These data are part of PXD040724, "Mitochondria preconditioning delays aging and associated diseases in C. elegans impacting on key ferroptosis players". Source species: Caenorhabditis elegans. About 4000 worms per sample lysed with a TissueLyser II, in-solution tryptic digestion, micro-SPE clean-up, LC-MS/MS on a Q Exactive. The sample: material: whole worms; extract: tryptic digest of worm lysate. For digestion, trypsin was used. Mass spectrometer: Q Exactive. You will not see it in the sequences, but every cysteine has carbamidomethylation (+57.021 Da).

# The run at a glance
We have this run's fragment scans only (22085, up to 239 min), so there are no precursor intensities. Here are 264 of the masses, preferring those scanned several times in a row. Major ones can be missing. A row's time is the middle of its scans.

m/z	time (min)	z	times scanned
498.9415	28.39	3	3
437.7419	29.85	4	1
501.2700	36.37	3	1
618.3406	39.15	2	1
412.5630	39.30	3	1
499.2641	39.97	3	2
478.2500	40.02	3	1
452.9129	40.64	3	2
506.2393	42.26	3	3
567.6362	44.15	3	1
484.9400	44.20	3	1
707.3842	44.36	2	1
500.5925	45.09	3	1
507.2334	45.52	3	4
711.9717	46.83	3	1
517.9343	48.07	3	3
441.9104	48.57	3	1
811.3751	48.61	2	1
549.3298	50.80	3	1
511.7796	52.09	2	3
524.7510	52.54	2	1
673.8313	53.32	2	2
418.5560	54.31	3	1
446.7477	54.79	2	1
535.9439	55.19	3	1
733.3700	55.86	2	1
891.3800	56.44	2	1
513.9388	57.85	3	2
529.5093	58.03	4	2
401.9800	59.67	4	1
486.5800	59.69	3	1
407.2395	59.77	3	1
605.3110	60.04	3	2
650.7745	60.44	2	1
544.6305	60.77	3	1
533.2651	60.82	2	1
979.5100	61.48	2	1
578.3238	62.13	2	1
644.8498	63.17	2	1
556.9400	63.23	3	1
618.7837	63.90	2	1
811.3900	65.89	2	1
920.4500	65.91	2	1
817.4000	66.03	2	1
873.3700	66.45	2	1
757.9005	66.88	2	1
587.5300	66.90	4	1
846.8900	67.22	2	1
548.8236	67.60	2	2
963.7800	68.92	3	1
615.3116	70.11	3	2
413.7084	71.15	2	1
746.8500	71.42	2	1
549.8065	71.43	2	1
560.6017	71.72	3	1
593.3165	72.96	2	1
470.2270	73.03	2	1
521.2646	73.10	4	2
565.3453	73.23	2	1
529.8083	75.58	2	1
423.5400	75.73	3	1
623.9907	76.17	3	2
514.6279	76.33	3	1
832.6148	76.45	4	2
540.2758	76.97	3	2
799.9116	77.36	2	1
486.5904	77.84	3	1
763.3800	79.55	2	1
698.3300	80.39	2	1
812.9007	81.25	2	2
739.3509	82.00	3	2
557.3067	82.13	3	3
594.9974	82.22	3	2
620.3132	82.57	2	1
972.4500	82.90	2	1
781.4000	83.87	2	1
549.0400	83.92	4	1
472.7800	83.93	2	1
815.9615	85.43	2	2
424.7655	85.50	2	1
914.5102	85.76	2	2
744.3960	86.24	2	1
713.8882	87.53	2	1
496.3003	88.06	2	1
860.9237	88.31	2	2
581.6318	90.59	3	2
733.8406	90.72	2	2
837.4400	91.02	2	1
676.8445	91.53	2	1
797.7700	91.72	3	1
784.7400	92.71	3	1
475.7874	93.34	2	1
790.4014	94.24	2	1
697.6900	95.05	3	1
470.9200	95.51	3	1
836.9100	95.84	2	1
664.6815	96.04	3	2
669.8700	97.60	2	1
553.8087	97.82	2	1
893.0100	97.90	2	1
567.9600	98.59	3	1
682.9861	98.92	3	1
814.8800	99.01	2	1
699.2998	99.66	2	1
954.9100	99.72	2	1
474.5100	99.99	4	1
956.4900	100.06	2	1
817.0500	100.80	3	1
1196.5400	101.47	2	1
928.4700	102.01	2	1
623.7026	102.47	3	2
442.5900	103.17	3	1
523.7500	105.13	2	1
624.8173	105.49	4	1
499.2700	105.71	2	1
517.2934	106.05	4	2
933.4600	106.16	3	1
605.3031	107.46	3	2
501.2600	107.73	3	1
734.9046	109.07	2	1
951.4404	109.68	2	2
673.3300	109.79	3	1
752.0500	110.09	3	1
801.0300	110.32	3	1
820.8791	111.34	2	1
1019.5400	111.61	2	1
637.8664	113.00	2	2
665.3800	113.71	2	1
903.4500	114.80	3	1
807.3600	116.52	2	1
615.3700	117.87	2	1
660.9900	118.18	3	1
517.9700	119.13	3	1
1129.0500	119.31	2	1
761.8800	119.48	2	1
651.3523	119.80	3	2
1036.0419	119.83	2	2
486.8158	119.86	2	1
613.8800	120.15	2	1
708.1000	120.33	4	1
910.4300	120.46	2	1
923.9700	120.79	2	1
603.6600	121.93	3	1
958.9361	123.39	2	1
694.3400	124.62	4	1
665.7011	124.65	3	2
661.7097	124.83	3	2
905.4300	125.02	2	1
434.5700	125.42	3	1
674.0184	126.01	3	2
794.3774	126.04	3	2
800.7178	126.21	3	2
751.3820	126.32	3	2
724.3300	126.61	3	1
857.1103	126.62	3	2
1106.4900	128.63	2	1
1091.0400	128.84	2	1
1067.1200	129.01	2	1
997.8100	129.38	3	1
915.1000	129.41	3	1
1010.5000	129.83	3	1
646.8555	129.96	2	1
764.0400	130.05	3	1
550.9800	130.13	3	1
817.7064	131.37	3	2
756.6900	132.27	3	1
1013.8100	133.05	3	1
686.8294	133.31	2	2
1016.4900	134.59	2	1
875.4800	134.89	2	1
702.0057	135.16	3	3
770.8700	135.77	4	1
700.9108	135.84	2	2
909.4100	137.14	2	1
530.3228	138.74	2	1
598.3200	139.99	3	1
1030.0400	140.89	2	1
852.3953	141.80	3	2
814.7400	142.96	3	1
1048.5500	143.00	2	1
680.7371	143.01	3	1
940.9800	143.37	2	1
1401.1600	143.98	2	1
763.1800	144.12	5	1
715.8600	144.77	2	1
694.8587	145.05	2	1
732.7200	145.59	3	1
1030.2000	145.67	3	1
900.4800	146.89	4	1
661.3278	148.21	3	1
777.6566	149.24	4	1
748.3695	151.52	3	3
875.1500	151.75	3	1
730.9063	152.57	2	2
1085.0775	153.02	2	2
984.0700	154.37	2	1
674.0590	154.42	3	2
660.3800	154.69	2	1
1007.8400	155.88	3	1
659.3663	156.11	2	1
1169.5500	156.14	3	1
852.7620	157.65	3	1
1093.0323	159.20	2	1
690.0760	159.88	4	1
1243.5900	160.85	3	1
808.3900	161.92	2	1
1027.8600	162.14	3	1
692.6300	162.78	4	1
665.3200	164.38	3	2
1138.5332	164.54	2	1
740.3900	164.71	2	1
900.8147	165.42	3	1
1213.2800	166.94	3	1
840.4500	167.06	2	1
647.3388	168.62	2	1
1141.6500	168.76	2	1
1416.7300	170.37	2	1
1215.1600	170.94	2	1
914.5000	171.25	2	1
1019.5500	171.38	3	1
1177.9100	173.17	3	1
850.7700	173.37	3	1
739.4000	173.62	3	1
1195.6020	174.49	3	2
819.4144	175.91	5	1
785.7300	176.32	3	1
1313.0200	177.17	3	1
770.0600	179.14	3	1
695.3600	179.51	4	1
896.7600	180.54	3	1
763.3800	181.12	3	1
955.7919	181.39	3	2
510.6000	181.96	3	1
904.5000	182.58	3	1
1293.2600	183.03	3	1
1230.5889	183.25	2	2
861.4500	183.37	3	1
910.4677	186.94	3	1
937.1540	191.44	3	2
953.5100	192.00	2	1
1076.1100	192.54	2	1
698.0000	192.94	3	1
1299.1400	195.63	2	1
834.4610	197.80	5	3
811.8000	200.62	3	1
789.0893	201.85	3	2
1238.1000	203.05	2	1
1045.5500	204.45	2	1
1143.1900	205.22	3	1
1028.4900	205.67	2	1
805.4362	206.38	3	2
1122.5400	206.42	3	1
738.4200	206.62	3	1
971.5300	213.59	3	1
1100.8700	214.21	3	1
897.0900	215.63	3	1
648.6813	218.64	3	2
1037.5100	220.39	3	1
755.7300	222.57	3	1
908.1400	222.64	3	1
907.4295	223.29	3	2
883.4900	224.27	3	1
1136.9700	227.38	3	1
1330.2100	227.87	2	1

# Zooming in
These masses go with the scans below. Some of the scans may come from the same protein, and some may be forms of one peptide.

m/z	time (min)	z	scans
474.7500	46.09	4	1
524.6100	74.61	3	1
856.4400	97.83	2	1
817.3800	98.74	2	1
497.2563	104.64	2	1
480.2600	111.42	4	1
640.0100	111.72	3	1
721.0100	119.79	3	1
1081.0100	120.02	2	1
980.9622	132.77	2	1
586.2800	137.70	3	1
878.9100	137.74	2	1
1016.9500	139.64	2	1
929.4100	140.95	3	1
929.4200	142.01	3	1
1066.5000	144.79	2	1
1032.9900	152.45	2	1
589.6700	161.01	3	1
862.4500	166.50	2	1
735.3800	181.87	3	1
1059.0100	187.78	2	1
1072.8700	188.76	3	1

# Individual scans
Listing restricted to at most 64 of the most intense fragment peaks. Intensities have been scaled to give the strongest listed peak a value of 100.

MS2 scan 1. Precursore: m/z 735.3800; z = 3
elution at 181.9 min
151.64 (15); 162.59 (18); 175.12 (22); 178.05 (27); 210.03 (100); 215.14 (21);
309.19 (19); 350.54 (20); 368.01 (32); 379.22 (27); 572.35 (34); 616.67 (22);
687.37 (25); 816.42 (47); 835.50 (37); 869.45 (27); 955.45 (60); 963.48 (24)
Best match: VGENVWAAGAIATFEDGVLGAR via the M+1 peak (0.90)
Protein: Pyr_redox_2 domain-containing protein (wah-1, Q9U229)
Assigned peaks: 175.12 -> y1, 572.35 -> y6, 687.37 -> y7, 816.42 -> y8, 963.48 -> y9, 955.45 -> b10

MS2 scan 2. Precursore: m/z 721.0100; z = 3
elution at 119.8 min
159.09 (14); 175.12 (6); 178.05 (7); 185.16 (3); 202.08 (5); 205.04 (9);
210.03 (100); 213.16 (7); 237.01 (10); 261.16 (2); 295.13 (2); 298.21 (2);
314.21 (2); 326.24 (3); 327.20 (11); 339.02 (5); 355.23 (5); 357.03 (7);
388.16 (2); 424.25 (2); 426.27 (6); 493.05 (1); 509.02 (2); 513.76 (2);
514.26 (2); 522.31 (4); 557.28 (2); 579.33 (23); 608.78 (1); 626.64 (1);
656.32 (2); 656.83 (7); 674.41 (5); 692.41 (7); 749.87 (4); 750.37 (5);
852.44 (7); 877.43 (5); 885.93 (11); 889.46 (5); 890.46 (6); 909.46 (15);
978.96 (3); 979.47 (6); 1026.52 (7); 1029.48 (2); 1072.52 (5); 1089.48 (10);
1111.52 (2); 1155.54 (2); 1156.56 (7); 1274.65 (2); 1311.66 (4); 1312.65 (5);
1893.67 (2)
Best match: KLTNQMDEEYGCLGSLFR (0.90)
Protein: Cytosolic purine 5'-nucleotidase (ntfc-1, Q95X21)
Assigned peaks: 175.12 -> y1, 522.31 -> y4, 579.33 -> y5, 692.41 -> y6, 852.44 -> y7, 909.46 -> y8, 1072.52 -> y9, 1089.48 -> b9, 674.41 -> y6-H2O, 388.16 -> int. GCLG

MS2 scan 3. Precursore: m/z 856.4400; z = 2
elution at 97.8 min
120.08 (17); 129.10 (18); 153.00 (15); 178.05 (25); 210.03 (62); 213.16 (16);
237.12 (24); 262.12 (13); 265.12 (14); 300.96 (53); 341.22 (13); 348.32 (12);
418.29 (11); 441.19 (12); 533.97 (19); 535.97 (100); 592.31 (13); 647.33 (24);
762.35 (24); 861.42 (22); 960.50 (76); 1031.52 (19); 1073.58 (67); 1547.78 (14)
Best match: TYFNIIVVDSCKPR (0.90)
Protein: Cytosolic purine 5'-nucleotidase (ntfc-1, Q95X21)
Assigned peaks: 647.33 -> y5, 762.35 -> y6, 861.42 -> y7, 960.50 -> y8, 1073.58 -> y9, 265.12 -> b2, 237.12 -> a2, 120.08 -> immonium F

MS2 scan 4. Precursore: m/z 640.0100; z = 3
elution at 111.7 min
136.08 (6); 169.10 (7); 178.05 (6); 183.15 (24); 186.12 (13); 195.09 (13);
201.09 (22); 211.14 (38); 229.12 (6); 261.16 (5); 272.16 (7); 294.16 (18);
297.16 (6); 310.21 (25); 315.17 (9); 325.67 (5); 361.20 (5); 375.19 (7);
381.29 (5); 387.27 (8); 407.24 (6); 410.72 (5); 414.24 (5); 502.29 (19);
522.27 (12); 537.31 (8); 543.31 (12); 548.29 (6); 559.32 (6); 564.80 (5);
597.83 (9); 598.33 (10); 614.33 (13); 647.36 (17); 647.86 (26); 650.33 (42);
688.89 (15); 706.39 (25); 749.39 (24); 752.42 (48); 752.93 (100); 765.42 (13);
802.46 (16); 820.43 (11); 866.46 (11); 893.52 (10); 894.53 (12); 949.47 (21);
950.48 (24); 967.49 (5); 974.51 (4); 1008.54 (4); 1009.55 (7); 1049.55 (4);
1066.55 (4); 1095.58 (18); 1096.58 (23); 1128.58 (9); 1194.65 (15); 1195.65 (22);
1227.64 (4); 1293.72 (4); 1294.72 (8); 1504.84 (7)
Best match: GKEVLYVGDHIFGDVLR via the M+1 peak (0.99)
Protein: Cytosolic purine 5'-nucleotidase (ntfc-1, Q95X21)
Assigned peaks: 387.27 -> y3, 502.29 -> y4, 559.32 -> y5, 706.39 -> y6, 1128.58 -> y10, 564.80 -> y10++, 1227.64 -> y11, 614.33 -> y11++, 866.46 -> y15++, 186.12 -> b2, 315.17 -> b3, 414.24 -> b4, 802.46 -> y7-NH3, 169.10 -> b2-NH3, 297.16 -> b3-H2O, 136.08 -> immonium Y

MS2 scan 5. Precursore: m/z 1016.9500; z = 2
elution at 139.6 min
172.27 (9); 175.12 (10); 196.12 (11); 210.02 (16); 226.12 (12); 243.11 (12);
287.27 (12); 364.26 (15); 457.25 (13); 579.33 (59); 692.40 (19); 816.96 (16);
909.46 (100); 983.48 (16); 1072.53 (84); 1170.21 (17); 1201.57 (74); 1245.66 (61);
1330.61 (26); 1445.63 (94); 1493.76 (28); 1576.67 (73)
Relative to scan 2, the neutral mass is about 128.12 Da lighter. Recurring here: scan 2's y1, y5, y6, y8 and y9.
Best match: LTNQMDEEYGCLGSLFR (0.90)
Protein: Cytosolic purine 5'-nucleotidase (ntfc-1, Q95X21)
Assigned peaks: 175.12 -> y1, 579.33 -> y5, 692.40 -> y6, 909.46 -> y8, 1072.53 -> y9, 1201.57 -> y10, 1330.61 -> y11, 1445.63 -> y12, 1576.67 -> y13, 457.25 -> b4, 243.11 -> int. NQ

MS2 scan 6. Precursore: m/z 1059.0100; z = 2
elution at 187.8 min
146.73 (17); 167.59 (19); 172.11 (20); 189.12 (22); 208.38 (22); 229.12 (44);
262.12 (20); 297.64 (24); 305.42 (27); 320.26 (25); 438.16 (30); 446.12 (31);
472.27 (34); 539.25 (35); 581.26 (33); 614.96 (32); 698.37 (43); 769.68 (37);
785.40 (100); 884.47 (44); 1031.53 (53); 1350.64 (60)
Best match: DIFYEVDGFFVSPEDLPK (0.90)
Protein: Pyr_redox_2 domain-containing protein (wah-1, Q9U229)
Assigned peaks: 472.27 -> y4, 698.37 -> y6, 785.40 -> y7, 884.47 -> y8, 1031.53 -> y9, 1350.64 -> y12, 229.12 -> b2, 539.25 -> b4

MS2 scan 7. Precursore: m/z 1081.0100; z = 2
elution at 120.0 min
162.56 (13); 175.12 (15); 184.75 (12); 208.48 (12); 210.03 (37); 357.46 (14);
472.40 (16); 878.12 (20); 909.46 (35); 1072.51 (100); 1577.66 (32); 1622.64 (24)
Same neutral mass as scan 2, in a different charge state and at about the same time. The peaks in common include scan 2's y1, y8 and y9.
Best match: KLTNQMDEEYGCLGSLFR (0.60); or another sequence or form (0.40)
Protein: Cytosolic purine 5'-nucleotidase (ntfc-1, Q95X21), if the peptide is right
Assigned peaks: 175.12 -> y1, 909.46 -> y8, 1072.51 -> y9

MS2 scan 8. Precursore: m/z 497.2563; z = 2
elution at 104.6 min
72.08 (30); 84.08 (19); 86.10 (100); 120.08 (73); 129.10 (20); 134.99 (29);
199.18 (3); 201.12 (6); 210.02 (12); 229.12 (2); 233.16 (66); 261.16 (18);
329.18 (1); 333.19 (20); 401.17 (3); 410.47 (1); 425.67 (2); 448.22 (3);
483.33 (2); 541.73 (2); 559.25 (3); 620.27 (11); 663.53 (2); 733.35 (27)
Best match: FILGDDWK (0.99)
Protein: Cytosolic purine 5'-nucleotidase (ntfc-1, Q95X21)
Assigned peaks: 333.19 -> y2, 448.22 -> y3, 620.27 -> y5, 733.35 -> y6, 261.16 -> b2, 129.10 -> y1-H2O, 233.16 -> a2, 401.17 -> int. LGDD, 84.08 -> immonium K-NH3, 86.10 -> immonium L/I, 120.08 -> immonium F

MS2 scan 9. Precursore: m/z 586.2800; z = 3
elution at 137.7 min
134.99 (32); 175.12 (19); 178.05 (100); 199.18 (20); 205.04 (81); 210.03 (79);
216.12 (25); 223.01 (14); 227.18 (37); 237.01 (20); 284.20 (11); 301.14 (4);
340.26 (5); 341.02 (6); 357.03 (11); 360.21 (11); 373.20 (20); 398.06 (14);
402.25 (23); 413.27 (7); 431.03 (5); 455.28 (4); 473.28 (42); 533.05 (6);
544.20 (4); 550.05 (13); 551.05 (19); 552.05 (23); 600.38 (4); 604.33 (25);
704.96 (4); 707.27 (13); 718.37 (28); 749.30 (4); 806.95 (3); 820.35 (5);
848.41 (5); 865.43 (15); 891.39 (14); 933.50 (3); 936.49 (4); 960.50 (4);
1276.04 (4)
Best match: APDMEYLAFNMAVQR via the M+1 peak (0.99)
Protein: Cytosolic purine 5'-nucleotidase (ntfc-1, Q95X21)
Assigned peaks: 175.12 -> y1, 402.25 -> y3, 473.28 -> y4, 604.33 -> y5, 718.37 -> y6, 865.43 -> y7, 936.49 -> y8, 544.20 -> b5, 707.27 -> b6, 820.35 -> b7, 891.39 -> b8, 848.41 -> y7-NH3

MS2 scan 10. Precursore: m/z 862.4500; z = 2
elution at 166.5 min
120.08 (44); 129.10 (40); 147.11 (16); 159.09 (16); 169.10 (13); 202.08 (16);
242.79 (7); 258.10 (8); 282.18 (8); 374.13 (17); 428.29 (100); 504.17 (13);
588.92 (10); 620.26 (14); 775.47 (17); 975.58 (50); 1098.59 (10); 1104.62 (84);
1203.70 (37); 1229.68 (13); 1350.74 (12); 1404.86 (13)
Best match: NSGDFVEISSFLPALK (0.99)
Protein: WD_REPEATS_REGION domain-containing protein (sec-31, G5EFY6)
Assigned peaks: 147.11 -> y1, 428.29 -> y4, 775.47 -> y7, 975.58 -> y9, 1104.62 -> y10, 1203.70 -> y11, 202.08 -> b2, 374.13 -> b4, 620.26 -> b6, 129.10 -> y1-H2O, 504.17 -> b5-NH3, 169.10 -> int. PA, 282.18 -> int. LPA, 120.08 -> immonium F

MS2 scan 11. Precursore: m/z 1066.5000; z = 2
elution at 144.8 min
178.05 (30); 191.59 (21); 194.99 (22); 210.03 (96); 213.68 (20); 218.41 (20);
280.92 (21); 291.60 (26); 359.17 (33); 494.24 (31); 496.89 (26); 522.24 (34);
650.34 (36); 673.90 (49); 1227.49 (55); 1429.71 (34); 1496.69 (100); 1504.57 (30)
Best match: MLNYLGLVESQDEEFSEK via the M+1 peak (0.60); or another sequence or form (0.40)
Protein: WD_REPEATS_REGION domain-containing protein (sec-31, G5EFY6), if the peptide is right
Assigned peaks: 1227.49 -> y10, 1496.69 -> y13, 359.17 -> b3, 522.24 -> b4

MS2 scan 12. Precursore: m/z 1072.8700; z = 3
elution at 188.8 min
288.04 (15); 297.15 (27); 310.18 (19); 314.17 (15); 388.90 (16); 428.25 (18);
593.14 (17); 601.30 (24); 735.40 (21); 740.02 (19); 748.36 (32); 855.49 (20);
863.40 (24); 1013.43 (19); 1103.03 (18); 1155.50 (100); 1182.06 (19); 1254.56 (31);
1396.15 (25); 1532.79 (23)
Best match: VSQIQAEIIAHGPVEAAFTVYEDFYQYK (0.90)
Protein: Cathepsin B-like cysteine proteinase 4 (cpr-4, P43508)
Assigned peaks: 310.18 -> y2, 601.30 -> y4, 748.36 -> y5, 863.40 -> y6, 1155.50 -> y8, 1254.56 -> y9, 428.25 -> b4, 297.15 -> b3-H2O, 314.17 -> int. AEI

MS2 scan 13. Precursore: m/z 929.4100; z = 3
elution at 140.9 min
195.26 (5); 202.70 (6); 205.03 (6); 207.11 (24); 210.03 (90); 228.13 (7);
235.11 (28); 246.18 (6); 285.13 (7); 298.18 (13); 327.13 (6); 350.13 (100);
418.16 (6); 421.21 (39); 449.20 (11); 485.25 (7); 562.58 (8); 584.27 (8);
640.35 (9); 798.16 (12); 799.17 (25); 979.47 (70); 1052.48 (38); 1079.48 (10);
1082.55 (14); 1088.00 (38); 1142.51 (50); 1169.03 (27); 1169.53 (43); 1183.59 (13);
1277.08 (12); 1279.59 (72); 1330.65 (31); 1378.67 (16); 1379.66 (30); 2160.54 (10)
Best match: YADVYASSCYN[Deamidated]LVHYPSFYYFR (0.80); or another sequence or form (0.20)
Protein: Cytosolic purine 5'-nucleotidase (ntfc-1, Q95X21), if the peptide is right
Assigned peaks: 485.25 -> y3, 979.47 -> y7, 1142.51 -> y8, 1279.59 -> y9, 1378.67 -> y10, 1052.48 -> y16++, 1088.00 -> y17++, 1169.53 -> y18++, 235.11 -> b2, 350.13 -> b3, 449.20 -> b4, 1079.48 -> y17-NH3++, 207.11 -> a2, 421.21 -> a4

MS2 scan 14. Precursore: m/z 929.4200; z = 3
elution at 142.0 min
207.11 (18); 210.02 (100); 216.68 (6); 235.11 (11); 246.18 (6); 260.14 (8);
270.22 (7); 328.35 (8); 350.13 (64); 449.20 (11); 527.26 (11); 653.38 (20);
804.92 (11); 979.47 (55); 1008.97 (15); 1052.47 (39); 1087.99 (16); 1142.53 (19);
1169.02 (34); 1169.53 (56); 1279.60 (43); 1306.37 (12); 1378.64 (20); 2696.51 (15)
Best match: YADVYASSCYN[Deamidated]LVHYPSFYYFR (0.90)
Protein: Cytosolic purine 5'-nucleotidase (ntfc-1, Q95X21)
Assigned peaks: 979.47 -> y7, 1142.53 -> y8, 1279.60 -> y9, 1378.64 -> y10, 1008.97 -> y15++, 1052.47 -> y16++, 1087.99 -> y17++, 1169.53 -> y18++, 235.11 -> b2, 350.13 -> b3, 449.20 -> b4, 207.11 -> a2

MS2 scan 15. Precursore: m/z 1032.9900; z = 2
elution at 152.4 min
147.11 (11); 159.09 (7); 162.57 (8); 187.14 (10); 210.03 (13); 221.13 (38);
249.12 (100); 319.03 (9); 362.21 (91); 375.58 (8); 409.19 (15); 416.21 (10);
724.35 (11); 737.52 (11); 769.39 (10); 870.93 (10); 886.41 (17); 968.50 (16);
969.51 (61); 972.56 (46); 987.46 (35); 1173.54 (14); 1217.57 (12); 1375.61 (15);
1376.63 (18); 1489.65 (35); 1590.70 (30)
Best match: TFLLTNSDWTYTNVMMK (0.99)
Protein: Cytosolic purine 5'-nucleotidase (ntfc-1, Q95X21)
Assigned peaks: 147.11 -> y1, 409.19 -> y3, 886.41 -> y7, 987.46 -> y8, 1173.54 -> y9, 1375.61 -> y11, 1489.65 -> y12, 1590.70 -> y13, 249.12 -> b2, 362.21 -> b3, 221.13 -> a2, 416.21 -> int. LTNS, 159.09 -> immonium W

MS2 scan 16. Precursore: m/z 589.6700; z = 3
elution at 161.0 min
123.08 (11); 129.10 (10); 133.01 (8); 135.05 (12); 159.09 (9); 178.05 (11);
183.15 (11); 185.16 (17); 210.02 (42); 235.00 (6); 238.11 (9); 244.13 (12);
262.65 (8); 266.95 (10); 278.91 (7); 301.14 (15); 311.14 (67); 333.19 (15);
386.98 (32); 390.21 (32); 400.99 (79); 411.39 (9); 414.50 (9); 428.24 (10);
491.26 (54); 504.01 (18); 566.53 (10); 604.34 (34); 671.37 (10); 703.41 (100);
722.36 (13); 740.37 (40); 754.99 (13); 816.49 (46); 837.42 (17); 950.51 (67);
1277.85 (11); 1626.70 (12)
Best match: GFIHLGDPLIVITGWK via the M+1 peak (0.90)
Protein: Pyruvate kinase (pyk-2, D3YT36)
Assigned peaks: 333.19 -> y2, 390.21 -> y3, 491.26 -> y4, 604.34 -> y5, 703.41 -> y6, 816.49 -> y7, 740.37 -> b7, 837.42 -> b8, 950.51 -> b9, 129.10 -> y1-H2O, 722.36 -> b7-H2O, 159.09 -> immonium W

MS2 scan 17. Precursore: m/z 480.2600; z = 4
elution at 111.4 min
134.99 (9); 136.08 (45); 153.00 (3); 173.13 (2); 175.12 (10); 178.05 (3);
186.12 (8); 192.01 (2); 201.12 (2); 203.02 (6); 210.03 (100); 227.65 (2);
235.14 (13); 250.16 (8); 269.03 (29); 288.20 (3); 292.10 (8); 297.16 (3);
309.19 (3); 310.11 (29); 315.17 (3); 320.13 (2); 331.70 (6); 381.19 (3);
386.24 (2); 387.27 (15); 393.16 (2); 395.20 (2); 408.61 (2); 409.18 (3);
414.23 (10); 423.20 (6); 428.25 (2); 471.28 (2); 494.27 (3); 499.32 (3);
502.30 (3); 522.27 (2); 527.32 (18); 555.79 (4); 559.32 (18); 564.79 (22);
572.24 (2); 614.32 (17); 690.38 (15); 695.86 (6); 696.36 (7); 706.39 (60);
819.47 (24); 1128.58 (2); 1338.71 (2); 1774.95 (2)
Best match: GKEVLYVGDHIFGDVLR via the M+1 peak (0.99)
Protein: Cytosolic purine 5'-nucleotidase (ntfc-1, Q95X21)
Assigned peaks: 175.12 -> y1, 288.20 -> y2, 387.27 -> y3, 502.30 -> y4, 559.32 -> y5, 706.39 -> y6, 819.47 -> y7, 1128.58 -> y10, 564.79 -> y10++, 614.32 -> y11++, 695.86 -> y12++, 186.12 -> b2, 315.17 -> b3, 414.23 -> b4, 527.32 -> b5, 690.38 -> b6, 555.79 -> y10-H2O++, 297.16 -> b3-H2O, 386.24 -> a4, 499.32 -> a5, 310.11 -> int. GDH, 320.13 -> int. FGD, 409.18 -> int. VGDH, 423.20 -> int. GDHI, 136.08 -> immonium Y, 696.36 -> y12++ 13C

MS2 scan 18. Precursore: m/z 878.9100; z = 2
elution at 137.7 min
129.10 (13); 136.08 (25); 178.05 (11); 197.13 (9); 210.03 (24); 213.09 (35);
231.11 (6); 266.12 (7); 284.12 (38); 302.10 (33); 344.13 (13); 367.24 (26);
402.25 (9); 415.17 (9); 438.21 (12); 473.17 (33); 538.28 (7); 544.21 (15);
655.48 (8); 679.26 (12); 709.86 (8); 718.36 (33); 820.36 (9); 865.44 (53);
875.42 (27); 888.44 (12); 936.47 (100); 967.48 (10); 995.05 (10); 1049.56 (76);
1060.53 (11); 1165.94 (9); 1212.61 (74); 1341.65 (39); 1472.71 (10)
Best match: APDMEYLAFNMAVQR via the M+1 peak (0.99)
Protein: Cytosolic purine 5'-nucleotidase (ntfc-1, Q95X21)
Assigned peaks: 402.25 -> y3, 718.36 -> y6, 865.44 -> y7, 936.47 -> y8, 1049.56 -> y9, 1212.61 -> y10, 1341.65 -> y11, 1472.71 -> y12, 284.12 -> b3, 415.17 -> b4, 544.21 -> b5, 820.36 -> b7, 266.12 -> b3-H2O, 213.09 -> int. PD, 344.13 -> int. PDM, 473.17 -> int. PDME, 136.08 -> immonium Y

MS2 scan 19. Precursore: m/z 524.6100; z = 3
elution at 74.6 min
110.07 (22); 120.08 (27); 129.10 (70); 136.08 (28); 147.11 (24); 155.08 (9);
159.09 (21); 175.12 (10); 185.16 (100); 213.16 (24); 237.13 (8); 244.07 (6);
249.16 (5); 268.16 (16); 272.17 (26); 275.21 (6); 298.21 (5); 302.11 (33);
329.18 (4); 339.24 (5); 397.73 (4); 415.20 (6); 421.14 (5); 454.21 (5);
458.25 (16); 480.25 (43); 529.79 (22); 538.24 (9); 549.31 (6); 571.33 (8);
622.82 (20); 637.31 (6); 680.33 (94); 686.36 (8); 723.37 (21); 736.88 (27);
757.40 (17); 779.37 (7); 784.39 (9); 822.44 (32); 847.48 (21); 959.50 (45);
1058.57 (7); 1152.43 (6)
Best match: VIDWVHVESTMKK (0.90)
Protein: Cytosolic purine 5'-nucleotidase (ntfc-1, Q95X21)
Assigned peaks: 147.11 -> y1, 275.21 -> y2, 723.37 -> y6, 822.44 -> y7, 959.50 -> y8, 480.25 -> y8++, 1058.57 -> y9, 529.79 -> y9++, 622.82 -> y10++, 680.33 -> y11++, 736.88 -> y12++, 213.16 -> b2, 129.10 -> y1-H2O, 185.16 -> a2, 237.13 -> int. VH, 302.11 -> int. DW, 415.20 -> int. IDW, 538.24 -> int. DWVH, 110.07 -> immonium H, 159.09 -> immonium W

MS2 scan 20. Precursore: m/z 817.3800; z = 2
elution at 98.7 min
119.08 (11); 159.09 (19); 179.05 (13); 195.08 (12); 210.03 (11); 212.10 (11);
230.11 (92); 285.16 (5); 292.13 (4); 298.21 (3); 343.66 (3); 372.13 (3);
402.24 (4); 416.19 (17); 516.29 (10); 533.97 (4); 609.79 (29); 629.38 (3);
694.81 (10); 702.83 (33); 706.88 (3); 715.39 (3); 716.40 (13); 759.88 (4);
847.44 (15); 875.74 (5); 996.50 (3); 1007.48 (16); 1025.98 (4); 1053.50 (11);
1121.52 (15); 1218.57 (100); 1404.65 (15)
Best match: TQWPNCMSINNIR (0.99)
Protein: Cathepsin B-like cysteine proteinase 4 (cpr-4, P43508)
Assigned peaks: 402.24 -> y3, 516.29 -> y4, 629.38 -> y5, 716.40 -> y6, 847.44 -> y7, 1007.48 -> y8, 1121.52 -> y9, 1218.57 -> y10, 609.79 -> y10++, 1404.65 -> y11, 702.83 -> y11++, 230.11 -> b2, 416.19 -> b3, 212.10 -> b2-H2O, 372.13 -> int. PNC, 159.09 -> immonium W

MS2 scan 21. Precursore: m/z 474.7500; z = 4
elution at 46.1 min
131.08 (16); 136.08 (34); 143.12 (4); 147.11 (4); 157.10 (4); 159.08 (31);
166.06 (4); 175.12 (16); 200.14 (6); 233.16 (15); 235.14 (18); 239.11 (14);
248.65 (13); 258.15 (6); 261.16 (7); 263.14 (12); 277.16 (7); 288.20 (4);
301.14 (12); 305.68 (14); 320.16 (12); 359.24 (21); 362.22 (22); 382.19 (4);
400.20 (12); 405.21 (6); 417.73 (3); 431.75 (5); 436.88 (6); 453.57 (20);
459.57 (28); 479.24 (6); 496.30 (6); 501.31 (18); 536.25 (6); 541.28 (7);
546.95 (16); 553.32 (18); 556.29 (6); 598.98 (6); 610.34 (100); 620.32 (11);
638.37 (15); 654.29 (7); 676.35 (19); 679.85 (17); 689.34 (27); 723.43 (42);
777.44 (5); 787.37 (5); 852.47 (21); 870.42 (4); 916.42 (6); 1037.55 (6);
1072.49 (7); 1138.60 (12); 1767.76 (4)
Best match: TGVYVHTTGQELGGHAIR (0.99)
Protein: Cathepsin B-like cysteine proteinase 4 (cpr-4, P43508)
Assigned peaks: 175.12 -> y1, 288.20 -> y2, 359.24 -> y3, 496.30 -> y4, 248.65 -> y4++, 553.32 -> y5, 277.16 -> y5++, 610.34 -> y6, 305.68 -> y6++, 723.43 -> y7, 362.22 -> y7++, 852.47 -> y8, 1037.55 -> y10, 1138.60 -> y11, 620.32 -> y12++, 459.57 -> y13+++, 546.95 -> y15+++, 598.98 -> y17+++, 159.08 -> b2, 258.15 -> b3, 417.73 -> y8-H2O++, 679.85 -> y13-H2O++, 131.08 -> a2, 157.10 -> int. GV, 235.14 -> int. VY-CO, 239.11 -> int. HT, 263.14 -> int. VY, 320.16 -> int. GVY, 400.20 -> int. YVH, 136.08 -> immonium Y

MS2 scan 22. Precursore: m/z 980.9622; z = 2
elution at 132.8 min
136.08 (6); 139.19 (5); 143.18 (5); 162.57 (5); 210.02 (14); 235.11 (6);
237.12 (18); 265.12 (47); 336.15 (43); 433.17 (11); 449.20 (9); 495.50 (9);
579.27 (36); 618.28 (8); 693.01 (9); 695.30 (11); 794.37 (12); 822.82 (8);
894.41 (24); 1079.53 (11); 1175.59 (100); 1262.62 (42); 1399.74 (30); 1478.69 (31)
Best match: TYAFSESPLATVDCPFR (0.90)
Protein: SWI/SNF Subunit INI1 DNA binding domain-containing protein (snfc-5, Q21831)
Assigned peaks: 579.27 -> y4, 894.41 -> y7, 1175.59 -> y10, 1262.62 -> y11, 1478.69 -> y13, 265.12 -> b2, 336.15 -> b3, 237.12 -> a2, 235.11 -> int. YA, 136.08 -> immonium Y

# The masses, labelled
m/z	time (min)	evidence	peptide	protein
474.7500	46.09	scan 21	TGVYVHTTGQELGGHAIR	cpr-4
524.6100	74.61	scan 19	VIDWVHVESTMKK	ntfc-1
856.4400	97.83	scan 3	TYFNIIVVDSCKPR	ntfc-1
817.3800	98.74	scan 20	TQWPNCMSINNIR	cpr-4
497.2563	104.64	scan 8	FILGDDWK	ntfc-1
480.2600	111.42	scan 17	GKEVLYVGDHIFGDVLR via the M+1 peak	ntfc-1
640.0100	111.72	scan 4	GKEVLYVGDHIFGDVLR via the M+1 peak	ntfc-1
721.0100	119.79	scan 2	KLTNQMDEEYGCLGSLFR	ntfc-1
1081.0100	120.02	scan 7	KLTNQMDEEYGCLGSLFR (uncertain)	ntfc-1, if the peptide is right
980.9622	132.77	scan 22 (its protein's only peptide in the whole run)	TYAFSESPLATVDCPFR	snfc-5 (rests on one peptide)
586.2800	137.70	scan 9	APDMEYLAFNMAVQR via the M+1 peak	ntfc-1
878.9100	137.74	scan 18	APDMEYLAFNMAVQR via the M+1 peak	ntfc-1
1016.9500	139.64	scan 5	LTNQMDEEYGCLGSLFR	ntfc-1
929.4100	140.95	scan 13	YADVYASSCYN[Deamidated]LVHYPSFYYFR (uncertain)	ntfc-1, if the peptide is right
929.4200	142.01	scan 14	YADVYASSCYN[Deamidated]LVHYPSFYYFR	ntfc-1
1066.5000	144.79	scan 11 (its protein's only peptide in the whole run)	MLNYLGLVESQDEEFSEK via the M+1 peak (uncertain)	sec-31, if the peptide is right (rests on one peptide)
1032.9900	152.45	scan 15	TFLLTNSDWTYTNVMMK	ntfc-1
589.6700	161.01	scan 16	GFIHLGDPLIVITGWK via the M+1 peak	pyk-2
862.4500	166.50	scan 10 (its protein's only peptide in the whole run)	NSGDFVEISSFLPALK	sec-31 (rests on one peptide)
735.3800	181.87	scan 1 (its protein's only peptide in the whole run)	VGENVWAAGAIATFEDGVLGAR via the M+1 peak	wah-1 (rests on one peptide)
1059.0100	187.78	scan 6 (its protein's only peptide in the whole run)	DIFYEVDGFFVSPEDLPK	wah-1 (rests on one peptide)
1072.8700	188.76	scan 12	VSQIQAEIIAHGPVEAAFTVYEDFYQYK	cpr-4

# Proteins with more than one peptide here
- Scans 1 and 6: 2 peptides of Pyr_redox_2 domain-containing protein (wah-1, Q9U229). These scans cover residues 310-327 and 538-559 of its 700 residues.
- Scans 2, 3, 4, 5, 8, 9, 14, 15, 17, 18 and 19: 9 peptides of Cytosolic purine 5'-nucleotidase (ntfc-1, Q95X21). These scans cover residues 43-57, 186-198, 228-266, 315-331, 397-414 and 429-450 of its 559 residues. Scans 7 and 13 may belong here too.
- Scans 12, 20 and 21: 3 peptides of Cathepsin B-like cysteine proteinase 4 (cpr-4, P43508). These scans cover residues 89-101 and 239-284 of its 335 residues.